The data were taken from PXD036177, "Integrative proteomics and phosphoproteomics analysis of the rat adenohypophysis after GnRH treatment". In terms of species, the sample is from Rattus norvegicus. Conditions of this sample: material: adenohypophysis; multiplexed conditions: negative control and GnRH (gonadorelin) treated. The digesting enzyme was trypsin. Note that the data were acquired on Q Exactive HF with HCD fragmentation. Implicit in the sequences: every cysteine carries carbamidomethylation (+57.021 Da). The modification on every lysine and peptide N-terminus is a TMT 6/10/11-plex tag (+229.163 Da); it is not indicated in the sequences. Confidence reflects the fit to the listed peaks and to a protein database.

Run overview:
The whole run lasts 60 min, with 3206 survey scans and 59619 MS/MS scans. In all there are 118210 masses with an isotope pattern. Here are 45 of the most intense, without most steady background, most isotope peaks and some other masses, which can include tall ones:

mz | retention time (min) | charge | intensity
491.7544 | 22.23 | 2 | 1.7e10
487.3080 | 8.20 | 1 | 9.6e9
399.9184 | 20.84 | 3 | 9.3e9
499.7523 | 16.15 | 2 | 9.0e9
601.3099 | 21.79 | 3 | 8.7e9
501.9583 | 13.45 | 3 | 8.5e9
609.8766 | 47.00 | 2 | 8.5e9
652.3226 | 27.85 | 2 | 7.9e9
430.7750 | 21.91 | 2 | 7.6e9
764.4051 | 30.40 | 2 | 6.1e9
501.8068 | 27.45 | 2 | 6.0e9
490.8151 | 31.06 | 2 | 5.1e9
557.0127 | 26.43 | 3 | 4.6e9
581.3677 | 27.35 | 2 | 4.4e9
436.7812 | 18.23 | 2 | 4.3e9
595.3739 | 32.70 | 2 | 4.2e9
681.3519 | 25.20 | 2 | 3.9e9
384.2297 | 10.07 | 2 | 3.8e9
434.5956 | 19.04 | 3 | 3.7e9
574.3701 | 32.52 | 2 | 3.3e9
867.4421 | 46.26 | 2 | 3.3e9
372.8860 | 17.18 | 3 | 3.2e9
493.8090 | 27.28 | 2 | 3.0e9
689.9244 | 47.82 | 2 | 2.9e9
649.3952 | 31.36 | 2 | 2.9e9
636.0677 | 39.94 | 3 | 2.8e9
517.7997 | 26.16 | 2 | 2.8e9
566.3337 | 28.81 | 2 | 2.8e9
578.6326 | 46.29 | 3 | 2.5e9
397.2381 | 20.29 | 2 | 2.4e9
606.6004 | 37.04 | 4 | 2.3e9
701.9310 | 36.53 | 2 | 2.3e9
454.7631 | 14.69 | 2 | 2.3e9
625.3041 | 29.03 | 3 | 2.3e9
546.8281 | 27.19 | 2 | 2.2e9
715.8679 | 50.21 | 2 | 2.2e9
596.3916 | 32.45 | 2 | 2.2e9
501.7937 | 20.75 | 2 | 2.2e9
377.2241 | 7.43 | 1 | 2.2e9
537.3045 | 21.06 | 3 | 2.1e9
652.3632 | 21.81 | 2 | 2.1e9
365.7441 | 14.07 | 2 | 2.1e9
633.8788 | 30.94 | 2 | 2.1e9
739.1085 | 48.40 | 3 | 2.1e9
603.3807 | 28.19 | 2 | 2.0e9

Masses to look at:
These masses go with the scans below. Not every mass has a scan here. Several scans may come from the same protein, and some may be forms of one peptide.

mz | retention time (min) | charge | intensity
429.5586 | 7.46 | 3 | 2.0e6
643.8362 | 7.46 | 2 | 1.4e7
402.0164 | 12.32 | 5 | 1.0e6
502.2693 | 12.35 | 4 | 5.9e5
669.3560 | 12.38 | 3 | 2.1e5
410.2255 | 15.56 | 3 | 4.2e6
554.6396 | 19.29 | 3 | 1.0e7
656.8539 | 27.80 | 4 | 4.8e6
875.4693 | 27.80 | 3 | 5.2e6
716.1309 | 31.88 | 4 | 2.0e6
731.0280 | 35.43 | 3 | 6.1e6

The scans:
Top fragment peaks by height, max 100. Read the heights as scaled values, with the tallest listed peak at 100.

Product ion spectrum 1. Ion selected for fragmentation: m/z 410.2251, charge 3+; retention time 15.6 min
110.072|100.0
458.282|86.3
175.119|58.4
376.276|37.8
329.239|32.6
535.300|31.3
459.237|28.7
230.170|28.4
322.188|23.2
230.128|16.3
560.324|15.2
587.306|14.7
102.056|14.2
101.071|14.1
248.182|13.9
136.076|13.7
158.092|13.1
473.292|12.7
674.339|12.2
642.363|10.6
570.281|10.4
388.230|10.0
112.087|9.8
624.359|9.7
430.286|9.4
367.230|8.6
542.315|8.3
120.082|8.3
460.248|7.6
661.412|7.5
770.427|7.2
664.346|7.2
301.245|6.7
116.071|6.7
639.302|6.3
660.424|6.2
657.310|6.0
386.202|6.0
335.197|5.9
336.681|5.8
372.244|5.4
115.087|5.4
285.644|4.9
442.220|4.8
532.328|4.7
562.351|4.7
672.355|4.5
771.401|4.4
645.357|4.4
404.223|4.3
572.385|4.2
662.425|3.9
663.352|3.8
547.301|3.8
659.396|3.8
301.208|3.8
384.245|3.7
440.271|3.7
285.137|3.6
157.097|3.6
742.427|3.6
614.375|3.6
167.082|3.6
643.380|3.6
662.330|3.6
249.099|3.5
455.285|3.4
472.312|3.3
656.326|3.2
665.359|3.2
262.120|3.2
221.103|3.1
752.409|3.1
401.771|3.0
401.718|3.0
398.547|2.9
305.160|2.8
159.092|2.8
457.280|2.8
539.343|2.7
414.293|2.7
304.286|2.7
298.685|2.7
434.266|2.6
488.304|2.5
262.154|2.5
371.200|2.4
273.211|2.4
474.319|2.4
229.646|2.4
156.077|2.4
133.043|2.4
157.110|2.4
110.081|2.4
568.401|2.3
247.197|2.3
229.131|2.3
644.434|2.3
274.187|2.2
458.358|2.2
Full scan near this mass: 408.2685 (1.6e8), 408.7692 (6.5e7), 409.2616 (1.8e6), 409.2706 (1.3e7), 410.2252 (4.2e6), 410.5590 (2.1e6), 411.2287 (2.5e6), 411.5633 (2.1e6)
Peak assignments: 175.119 -> y1, 322.188 -> y2, 230.128 -> y3++, 587.306 -> y4, 674.339 -> y5, 386.202 -> y6++, 329.239 -> b1, 458.282 -> b2, 642.363 -> b4, 770.427 -> b5, 157.110 -> y1-H2O, 158.092 -> y1-NH3, 305.160 -> y2-NH3, 442.220 -> y3-NH3, 570.281 -> y4-NH3, 285.644 -> y4-NH3++, 656.326 -> y5-H2O, 657.310 -> y5-NH3, 440.271 -> b2-H2O, 624.359 -> b4-H2O, 752.409 -> b5-H2O, 301.245 -> a1, 430.286 -> a2, 614.375 -> a4, 742.427 -> a5, 404.223 -> prec-H2O+++, 285.137 -> int(HF), 101.071 -> Imm-Q, 102.056 -> Imm-E, 110.072 -> Imm-H, 112.087 -> Imm-R-NH3, 120.082 -> Imm-F, 230.170 -> cleaved tag
Sequence: VEPSQHFR (0.99)
Source protein: Solute carrier family 25 member 3 (Tmpo, A0A8I6ADD0)

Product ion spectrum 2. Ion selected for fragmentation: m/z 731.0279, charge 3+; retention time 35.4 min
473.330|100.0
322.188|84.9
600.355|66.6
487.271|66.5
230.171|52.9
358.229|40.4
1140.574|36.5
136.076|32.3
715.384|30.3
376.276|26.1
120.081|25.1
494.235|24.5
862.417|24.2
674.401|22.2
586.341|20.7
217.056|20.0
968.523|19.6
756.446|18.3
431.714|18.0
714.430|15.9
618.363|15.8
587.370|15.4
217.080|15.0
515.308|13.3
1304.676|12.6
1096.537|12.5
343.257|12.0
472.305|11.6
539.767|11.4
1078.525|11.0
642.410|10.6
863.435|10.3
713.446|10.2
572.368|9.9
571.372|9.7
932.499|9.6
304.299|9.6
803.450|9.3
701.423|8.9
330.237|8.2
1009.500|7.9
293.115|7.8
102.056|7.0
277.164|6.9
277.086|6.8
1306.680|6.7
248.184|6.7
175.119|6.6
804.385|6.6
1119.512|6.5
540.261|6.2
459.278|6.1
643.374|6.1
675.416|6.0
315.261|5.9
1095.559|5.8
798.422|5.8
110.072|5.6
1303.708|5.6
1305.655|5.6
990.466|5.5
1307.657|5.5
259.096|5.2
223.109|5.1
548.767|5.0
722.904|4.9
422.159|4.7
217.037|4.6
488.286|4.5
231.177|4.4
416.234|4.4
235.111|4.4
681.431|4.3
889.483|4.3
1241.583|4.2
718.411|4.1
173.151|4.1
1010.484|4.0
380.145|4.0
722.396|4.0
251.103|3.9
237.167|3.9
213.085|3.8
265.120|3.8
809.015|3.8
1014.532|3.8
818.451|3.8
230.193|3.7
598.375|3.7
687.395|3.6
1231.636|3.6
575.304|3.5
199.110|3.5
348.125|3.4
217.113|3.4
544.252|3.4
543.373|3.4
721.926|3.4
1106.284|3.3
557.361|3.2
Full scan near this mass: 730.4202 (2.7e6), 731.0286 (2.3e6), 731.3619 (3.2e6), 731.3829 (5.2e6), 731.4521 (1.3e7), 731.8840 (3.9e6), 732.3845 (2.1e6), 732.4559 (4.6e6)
Peak assignments: 376.276 -> y1, 473.330 -> y2, 237.167 -> y2++, 587.370 -> y3, 674.401 -> y4, 803.450 -> y5, 932.499 -> y6, 1095.559 -> y7, 416.234 -> b2, 515.308 -> b3, 586.341 -> b4, 715.384 -> b5, 862.417 -> b6, 1009.500 -> b7, 1096.537 -> b8, 539.767 -> y7-NH3++, 798.422 -> b6-CH4SO, 1078.525 -> b8-H2O, 1241.583 -> b9-H2O, 348.125 -> int(AEM[Oxidation]), 380.145 -> int(SYE), 422.159 -> int(YEE), 102.056 -> Imm-E, 120.081 -> Imm-F, 136.076 -> Imm-Y, 230.171 -> cleaved tag
Sequence: GEVAEM[Oxidation]FSYEESNPK (0.99)
Source protein: Histocompatibility 13 (Predicted), isoform CRA_d (Hm13, A6KHP9)

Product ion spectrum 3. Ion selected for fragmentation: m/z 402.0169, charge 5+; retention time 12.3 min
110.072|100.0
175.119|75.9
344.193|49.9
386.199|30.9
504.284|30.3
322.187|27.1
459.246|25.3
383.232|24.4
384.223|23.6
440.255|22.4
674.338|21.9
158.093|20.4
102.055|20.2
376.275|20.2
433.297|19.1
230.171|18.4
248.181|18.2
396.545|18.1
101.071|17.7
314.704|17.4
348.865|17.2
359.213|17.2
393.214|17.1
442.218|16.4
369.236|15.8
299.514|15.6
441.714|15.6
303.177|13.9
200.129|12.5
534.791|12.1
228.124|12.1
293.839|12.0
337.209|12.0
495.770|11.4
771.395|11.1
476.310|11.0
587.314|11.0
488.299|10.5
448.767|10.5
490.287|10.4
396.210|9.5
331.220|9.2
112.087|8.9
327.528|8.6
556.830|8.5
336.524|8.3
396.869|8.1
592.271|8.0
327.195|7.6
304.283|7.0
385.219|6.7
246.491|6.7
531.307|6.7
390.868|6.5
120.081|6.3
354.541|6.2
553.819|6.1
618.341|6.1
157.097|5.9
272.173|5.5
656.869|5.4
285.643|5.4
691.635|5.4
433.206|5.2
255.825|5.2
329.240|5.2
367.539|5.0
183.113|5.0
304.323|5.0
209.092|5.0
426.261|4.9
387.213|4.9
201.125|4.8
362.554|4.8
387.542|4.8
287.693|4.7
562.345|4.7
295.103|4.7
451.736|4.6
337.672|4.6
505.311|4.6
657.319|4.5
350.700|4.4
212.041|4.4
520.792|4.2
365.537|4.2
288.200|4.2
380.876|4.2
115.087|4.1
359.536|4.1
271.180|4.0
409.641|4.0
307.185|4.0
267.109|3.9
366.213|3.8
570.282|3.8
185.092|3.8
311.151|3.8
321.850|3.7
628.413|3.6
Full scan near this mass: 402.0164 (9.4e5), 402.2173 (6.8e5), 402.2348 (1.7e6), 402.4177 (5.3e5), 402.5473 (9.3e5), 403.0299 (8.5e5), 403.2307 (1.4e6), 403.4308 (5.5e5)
Compared with scan 1, this peptide measures about 777.39 Da heavier. The peaks in common include that scan's y1, y2, y5 and y6++.
Peak assignments: 175.119 -> y1, 322.187 -> y2, 459.246 -> y3, 674.338 -> y5, 337.672 -> y5++, 771.395 -> y6, 386.199 -> y6++, 314.704 -> b3++, 383.232 -> b4++, 255.825 -> b4+++, 440.255 -> b5++, 293.839 -> b5+++, 504.284 -> b6++, 336.524 -> b6+++, 553.819 -> b7++, 618.341 -> b8++, 158.093 -> y1-NH3, 442.218 -> y3-NH3, 570.282 -> y4-NH3, 285.643 -> y4-NH3++, 657.319 -> y5-NH3, 441.714 -> y7-H2O++, 495.770 -> b6-NH3++, 157.097 -> int(PS-CO), 185.092 -> int(PS), 267.109 -> int(EH), 101.071 -> Imm-Q, 102.055 -> Imm-E, 110.072 -> Imm-H, 112.087 -> Imm-R-NH3, 120.081 -> Imm-F, 230.171 -> cleaved tag
Sequence: RIEHNQVEPSQHFR (0.99)
Source protein: Solute carrier family 25 member 3 (Tmpo, A0A8I6ADD0)

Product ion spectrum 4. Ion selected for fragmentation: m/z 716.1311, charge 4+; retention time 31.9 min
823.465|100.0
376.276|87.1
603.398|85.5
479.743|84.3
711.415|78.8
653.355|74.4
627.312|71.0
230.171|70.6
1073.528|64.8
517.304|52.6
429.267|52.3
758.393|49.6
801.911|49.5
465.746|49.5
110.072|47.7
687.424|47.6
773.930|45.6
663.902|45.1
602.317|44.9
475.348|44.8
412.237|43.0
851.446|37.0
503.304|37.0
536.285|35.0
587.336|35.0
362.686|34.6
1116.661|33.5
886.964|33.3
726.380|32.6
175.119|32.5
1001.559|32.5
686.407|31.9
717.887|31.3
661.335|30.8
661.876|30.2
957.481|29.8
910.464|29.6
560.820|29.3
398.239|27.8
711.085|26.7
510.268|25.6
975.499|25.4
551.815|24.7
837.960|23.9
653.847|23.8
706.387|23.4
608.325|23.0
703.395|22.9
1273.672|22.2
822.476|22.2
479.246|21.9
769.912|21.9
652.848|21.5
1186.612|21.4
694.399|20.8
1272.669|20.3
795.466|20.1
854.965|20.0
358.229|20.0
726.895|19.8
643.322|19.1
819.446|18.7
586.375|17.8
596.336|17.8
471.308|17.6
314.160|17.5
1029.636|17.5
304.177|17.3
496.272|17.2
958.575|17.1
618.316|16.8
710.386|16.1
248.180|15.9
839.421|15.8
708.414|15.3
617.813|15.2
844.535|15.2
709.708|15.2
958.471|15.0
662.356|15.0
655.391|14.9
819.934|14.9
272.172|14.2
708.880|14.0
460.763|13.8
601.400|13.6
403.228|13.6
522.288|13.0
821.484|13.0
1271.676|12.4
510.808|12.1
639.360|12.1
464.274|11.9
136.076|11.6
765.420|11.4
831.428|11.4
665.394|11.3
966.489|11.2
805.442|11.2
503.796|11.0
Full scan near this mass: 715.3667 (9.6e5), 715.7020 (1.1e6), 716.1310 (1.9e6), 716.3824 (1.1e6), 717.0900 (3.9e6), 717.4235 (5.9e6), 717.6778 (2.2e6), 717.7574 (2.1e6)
Peak assignments: 175.119 -> y1, 652.848 -> y9++, 758.393 -> y11++, 801.911 -> y12++, 851.446 -> y13++, 886.964 -> y14++, 358.229 -> b2, 661.335 -> b5, 975.499 -> b9, 769.912 -> y12-CH4SO++, 819.446 -> y13-CH4SO++, 854.965 -> y14-CH4SO++, 643.322 -> b5-H2O, 957.481 -> b9-H2O, 230.171 -> cleaved tag, 653.355 -> y9++ iso1
Sequence: AGESSLGGSLAVSPNPSDKPM[Oxidation]TQR as its M+1 isotope (0.75) or AGESSLGGSLAVSPNPSDKP[Oxidation]MTQR as its M+1 isotope (0.05) or AGESSLGGSLAVSPNP[Oxidation]SDKPMTQR as its M+1 isotope (0.05)
The peaks do not settle the modification site.
Source protein: Membrane protein FAM174A (Fam174a, Q5FVQ7)

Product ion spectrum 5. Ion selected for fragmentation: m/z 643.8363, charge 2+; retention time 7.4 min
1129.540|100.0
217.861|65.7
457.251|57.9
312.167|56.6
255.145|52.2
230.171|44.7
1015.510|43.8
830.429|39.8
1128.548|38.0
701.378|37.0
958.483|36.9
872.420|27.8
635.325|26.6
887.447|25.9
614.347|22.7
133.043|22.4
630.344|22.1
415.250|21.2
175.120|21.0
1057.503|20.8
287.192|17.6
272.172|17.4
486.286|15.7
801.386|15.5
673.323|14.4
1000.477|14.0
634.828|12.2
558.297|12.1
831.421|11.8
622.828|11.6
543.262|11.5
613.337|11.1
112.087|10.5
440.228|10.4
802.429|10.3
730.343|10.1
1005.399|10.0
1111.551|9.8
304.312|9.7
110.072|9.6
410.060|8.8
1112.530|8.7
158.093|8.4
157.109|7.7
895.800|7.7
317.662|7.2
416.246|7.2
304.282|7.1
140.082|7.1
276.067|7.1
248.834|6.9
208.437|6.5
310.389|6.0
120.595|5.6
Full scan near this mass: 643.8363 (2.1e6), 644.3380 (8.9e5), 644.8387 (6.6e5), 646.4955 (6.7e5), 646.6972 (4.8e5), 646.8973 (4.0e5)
Peak assignments: 175.120 -> y1, 272.172 -> y2, 457.251 -> y5, 673.323 -> y7, 801.386 -> y8, 872.420 -> y9, 1000.477 -> y10, 287.192 -> b1, 415.250 -> b2, 486.286 -> b3, 614.347 -> b4, 701.378 -> b5, 830.429 -> b6, 887.447 -> b7, 958.483 -> b8, 1015.510 -> b9, 157.109 -> y1-H2O, 158.093 -> y1-NH3, 255.145 -> y2-NH3, 312.167 -> y3-NH3, 440.228 -> y5-NH3, 802.429 -> a6, 634.828 -> prec-H2O++, 635.325 -> prec-NH3++, 112.087 -> Imm-R-NH3, 230.171 -> cleaved tag
Sequence: GQAQSEGAGPR (0.99)
Source protein: Membrane protein FAM174A (Fam174a, Q5FVQ7)

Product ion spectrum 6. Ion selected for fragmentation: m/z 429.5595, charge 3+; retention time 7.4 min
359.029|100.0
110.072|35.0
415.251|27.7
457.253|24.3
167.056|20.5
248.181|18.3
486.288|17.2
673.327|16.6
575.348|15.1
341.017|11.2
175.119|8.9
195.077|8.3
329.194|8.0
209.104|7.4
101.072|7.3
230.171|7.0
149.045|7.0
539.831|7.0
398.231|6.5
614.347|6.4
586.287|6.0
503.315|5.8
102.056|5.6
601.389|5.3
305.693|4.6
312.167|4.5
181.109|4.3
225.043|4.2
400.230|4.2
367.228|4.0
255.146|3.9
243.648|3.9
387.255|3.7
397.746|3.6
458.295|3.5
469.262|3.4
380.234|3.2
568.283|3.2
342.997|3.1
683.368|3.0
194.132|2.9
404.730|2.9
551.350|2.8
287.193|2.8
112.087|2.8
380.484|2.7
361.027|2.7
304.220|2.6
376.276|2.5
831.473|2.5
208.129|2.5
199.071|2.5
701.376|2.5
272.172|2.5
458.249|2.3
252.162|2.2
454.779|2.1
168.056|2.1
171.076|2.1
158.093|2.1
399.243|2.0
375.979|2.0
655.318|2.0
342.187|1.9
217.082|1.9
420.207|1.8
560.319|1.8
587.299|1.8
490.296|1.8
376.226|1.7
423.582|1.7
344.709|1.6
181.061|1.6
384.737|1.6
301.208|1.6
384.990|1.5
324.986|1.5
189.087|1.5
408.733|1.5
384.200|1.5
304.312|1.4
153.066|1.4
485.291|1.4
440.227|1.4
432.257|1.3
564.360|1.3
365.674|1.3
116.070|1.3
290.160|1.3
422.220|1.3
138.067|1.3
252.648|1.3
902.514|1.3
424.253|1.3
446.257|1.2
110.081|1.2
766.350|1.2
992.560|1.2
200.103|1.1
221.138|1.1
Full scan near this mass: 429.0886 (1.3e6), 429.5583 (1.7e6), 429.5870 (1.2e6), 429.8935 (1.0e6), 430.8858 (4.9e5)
Same neutral mass as scan 5, at another charge and at about the same time. Recurring here: that scan's b2, b3, b4, b5, y1, y2, y5 and y7.
Peak assignments: 175.119 -> y1, 272.172 -> y2, 329.194 -> y3, 400.230 -> y4, 457.253 -> y5, 673.327 -> y7, 287.193 -> b1, 415.251 -> b2, 486.288 -> b3, 614.347 -> b4, 701.376 -> b5, 158.093 -> y1-NH3, 255.146 -> y2-NH3, 312.167 -> y3-NH3, 440.227 -> y5-NH3, 568.283 -> y6-H2O, 655.318 -> y7-H2O, 469.262 -> b3-NH3, 683.368 -> b5-H2O, 387.255 -> a2, 458.295 -> a3, 101.072 -> Imm-Q, 102.056 -> Imm-E, 112.087 -> Imm-R-NH3, 230.171 -> cleaved tag
Sequence: GQAQSEGAGPR (0.99)
Source protein: Membrane protein FAM174A (Fam174a, Q5FVQ7)

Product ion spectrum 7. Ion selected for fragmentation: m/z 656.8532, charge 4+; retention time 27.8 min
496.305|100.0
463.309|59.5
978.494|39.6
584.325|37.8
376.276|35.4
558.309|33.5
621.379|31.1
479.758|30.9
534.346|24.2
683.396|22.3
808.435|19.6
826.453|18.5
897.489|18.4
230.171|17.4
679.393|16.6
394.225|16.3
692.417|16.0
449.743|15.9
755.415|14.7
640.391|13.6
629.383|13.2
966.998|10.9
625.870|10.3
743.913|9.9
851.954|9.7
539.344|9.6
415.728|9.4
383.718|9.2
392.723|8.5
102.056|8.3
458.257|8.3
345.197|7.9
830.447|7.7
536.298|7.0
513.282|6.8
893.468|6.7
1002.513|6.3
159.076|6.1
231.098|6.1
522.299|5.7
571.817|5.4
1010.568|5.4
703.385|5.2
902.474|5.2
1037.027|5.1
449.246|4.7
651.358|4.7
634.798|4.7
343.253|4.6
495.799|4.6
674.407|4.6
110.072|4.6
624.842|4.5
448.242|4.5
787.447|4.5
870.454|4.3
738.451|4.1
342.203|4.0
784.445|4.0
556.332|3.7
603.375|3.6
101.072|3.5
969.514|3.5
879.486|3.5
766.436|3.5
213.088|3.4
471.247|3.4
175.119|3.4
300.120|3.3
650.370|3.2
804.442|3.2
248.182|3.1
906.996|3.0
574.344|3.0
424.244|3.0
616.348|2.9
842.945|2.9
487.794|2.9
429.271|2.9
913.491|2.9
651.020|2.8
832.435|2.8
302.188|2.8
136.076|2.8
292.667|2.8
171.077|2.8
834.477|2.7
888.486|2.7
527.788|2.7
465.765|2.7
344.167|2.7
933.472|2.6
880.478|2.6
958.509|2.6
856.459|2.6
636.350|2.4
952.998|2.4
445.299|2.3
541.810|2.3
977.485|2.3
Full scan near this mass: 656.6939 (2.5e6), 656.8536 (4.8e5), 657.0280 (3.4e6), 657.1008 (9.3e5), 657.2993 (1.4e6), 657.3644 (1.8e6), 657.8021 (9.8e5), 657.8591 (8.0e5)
Peak assignments: 376.276 -> y1, 463.309 -> y2, 534.346 -> y3, 621.379 -> y4, 692.417 -> y5, 856.459 -> y12++, 345.197 -> b1, 513.282 -> b3, 584.325 -> b4, 683.396 -> b5, 784.445 -> b6, 913.491 -> b7, 679.393 -> b9++, 743.913 -> b10++, 808.435 -> b11++, 851.954 -> b12++, 902.474 -> b13++, 966.998 -> b14++, 1002.513 -> b15++, 445.299 -> y2-H2O, 603.375 -> y4-H2O, 302.188 -> y4-H2O++, 674.407 -> y5-H2O, 424.244 -> b2-H2O, 766.436 -> b6-H2O, 842.945 -> b12-H2O++, 893.468 -> b13-H2O++, 1037.027 -> b16-H2O++, 556.332 -> a4, 574.344 -> int(ESK), 616.348 -> int(KEE), 703.385 -> int(ESKE), 102.056 -> Imm-E, 230.171 -> cleaved tag
Sequence: DPAAVTESKEESTEASASK (0.99)
Source protein: Histocompatibility 13 (Predicted), isoform CRA_d (Hm13, A6KHP9)

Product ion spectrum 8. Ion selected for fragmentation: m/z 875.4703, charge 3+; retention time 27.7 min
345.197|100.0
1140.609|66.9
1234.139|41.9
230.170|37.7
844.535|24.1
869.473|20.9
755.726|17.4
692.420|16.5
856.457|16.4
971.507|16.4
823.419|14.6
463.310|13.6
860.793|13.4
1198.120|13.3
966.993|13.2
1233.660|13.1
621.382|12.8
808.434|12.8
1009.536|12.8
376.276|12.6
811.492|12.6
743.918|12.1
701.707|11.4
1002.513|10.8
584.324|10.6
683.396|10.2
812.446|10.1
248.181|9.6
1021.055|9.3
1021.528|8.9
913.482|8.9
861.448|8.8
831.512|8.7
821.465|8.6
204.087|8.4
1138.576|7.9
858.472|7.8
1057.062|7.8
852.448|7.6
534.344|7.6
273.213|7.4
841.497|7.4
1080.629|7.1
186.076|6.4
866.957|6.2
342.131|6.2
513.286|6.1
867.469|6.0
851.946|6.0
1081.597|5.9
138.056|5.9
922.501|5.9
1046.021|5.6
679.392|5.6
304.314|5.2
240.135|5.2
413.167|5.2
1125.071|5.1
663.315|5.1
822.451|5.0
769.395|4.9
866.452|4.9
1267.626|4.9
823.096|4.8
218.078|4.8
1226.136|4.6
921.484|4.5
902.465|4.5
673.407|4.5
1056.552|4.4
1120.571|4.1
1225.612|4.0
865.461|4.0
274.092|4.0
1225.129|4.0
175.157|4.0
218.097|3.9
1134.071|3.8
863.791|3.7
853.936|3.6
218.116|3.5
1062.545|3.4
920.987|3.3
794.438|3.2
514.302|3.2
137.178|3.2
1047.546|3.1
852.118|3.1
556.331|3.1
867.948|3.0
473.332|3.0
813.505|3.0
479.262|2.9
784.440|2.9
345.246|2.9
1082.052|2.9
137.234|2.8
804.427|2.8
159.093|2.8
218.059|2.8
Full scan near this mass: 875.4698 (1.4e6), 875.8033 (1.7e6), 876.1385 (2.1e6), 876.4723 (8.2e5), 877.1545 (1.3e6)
Same neutral mass as scan 7, in a different charge state and at about the same time. Shared peaks include scan 7's b14++, b15++, y1, y2, y3, y4, y5 and y12++.
Peak assignments: 376.276 -> y1, 463.310 -> y2, 534.344 -> y3, 621.382 -> y4, 692.420 -> y5, 821.465 -> y6, 922.501 -> y7, 1009.536 -> y8, 1138.576 -> y9, 1267.626 -> y10, 856.457 -> y12++, 920.987 -> y13++, 971.507 -> y14++, 1021.055 -> y15++, 1056.552 -> y16++, 1140.609 -> y18++, 345.197 -> b1, 513.286 -> b3, 584.324 -> b4, 683.396 -> b5, 784.440 -> b6, 913.482 -> b7, 679.392 -> b9++, 743.918 -> b10++, 808.434 -> b11++, 851.946 -> b12++, 902.465 -> b13++, 966.993 -> b14++, 1002.513 -> b15++, 1046.021 -> b16++, 1125.071 -> b18++, 804.427 -> y6-NH3, 1120.571 -> y9-H2O, 1047.546 -> y16-H2O++, 556.331 -> a4, 869.473 -> prec-H2O+++, 240.135 -> int(PAA), 230.170 -> cleaved tag, 852.448 -> b12++ iso1, 921.484 -> y13++ iso1, 1057.062 -> y16++ iso1
Sequence: DPAAVTESKEESTEASASK (0.99)
Source protein: Histocompatibility 13 (Predicted), isoform CRA_d (Hm13, A6KHP9)

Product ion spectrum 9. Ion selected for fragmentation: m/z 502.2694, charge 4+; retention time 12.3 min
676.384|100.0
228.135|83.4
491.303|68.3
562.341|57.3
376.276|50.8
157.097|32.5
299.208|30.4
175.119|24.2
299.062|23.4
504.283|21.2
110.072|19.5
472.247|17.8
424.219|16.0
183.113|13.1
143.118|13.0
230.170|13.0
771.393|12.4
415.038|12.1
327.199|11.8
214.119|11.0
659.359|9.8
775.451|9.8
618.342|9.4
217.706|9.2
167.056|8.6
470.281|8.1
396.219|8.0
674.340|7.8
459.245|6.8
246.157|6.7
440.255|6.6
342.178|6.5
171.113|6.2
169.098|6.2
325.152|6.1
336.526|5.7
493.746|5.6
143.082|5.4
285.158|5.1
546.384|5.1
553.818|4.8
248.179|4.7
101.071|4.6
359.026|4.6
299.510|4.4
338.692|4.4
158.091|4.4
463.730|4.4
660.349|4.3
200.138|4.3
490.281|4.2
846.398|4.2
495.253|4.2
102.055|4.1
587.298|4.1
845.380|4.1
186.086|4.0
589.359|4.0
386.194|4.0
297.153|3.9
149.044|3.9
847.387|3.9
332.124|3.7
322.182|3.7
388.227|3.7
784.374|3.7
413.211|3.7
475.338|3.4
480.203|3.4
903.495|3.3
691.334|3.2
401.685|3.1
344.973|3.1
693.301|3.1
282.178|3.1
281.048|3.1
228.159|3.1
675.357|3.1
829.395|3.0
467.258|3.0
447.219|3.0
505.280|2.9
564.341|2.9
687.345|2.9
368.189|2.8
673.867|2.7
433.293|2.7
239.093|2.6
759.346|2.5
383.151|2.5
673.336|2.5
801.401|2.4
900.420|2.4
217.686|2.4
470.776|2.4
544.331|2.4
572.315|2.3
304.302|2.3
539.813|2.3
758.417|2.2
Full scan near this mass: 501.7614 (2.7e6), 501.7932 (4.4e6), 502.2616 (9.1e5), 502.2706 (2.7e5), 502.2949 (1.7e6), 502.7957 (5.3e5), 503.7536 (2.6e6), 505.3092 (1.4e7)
Same neutral mass as scan 3, in a different charge state and at about the same time. Recurring here: scan 3's b7++, b8++, y1, y2, y3, y5, y6 and y6++.
Peak assignments: 175.119 -> y1, 322.182 -> y2, 459.245 -> y3, 587.298 -> y4, 674.340 -> y5, 771.393 -> y6, 386.194 -> y6++, 900.420 -> y7, 440.255 -> b5++, 504.283 -> b6++, 336.526 -> b6+++, 553.818 -> b7++, 618.342 -> b8++, 158.091 -> y1-NH3, 101.071 -> Imm-Q, 102.055 -> Imm-E, 110.072 -> Imm-H, 230.170 -> cleaved tag
Sequence: RIEHNQVEPSQHFR (0.90)
Source protein: Solute carrier family 25 member 3 (Tmpo, A0A8I6ADD0)

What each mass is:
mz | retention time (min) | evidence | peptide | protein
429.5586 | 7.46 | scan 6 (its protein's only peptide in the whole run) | GQAQSEGAGPR | Fam174a (rests on one peptide)
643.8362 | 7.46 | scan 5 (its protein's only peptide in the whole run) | GQAQSEGAGPR | Fam174a (rests on one peptide)
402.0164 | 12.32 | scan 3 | RIEHNQVEPSQHFR | Tmpo
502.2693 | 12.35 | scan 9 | RIEHNQVEPSQHFR | Tmpo
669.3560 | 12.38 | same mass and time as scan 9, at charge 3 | RIEHNQVEPSQHFR | Tmpo
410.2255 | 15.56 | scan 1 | VEPSQHFR | Tmpo
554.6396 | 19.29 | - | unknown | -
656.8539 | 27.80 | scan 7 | DPAAVTESKEESTEASASK | Hm13
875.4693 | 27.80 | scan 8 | DPAAVTESKEESTEASASK | Hm13
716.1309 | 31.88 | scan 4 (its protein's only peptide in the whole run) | AGESSLGGSLAVSPNPSDKPM[Oxidation]TQR as its M+1 isotope (site uncertain) | Fam174a (rests on one peptide)
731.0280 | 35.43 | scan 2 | GEVAEM[Oxidation]FSYEESNPK | Hm13

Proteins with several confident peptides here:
- Scans 1, 3 and 9: 2 peptides of Solute carrier family 25 member 3 (Tmpo, A0A8I6ADD0). These scans cover residues 215-228 of its 412 residues.
- Scans 2, 7 and 8: 2 peptides of Histocompatibility 13 (Predicted), isoform CRA_d (Hm13, A6KHP9). These scans cover residues 338-371 of its 378 residues.
- Scans 4, 5 and 6: 2 peptides of Membrane protein FAM174A (Fam174a, Q5FVQ7). These scans cover residues 67-77 and 100-123 of its 190 residues.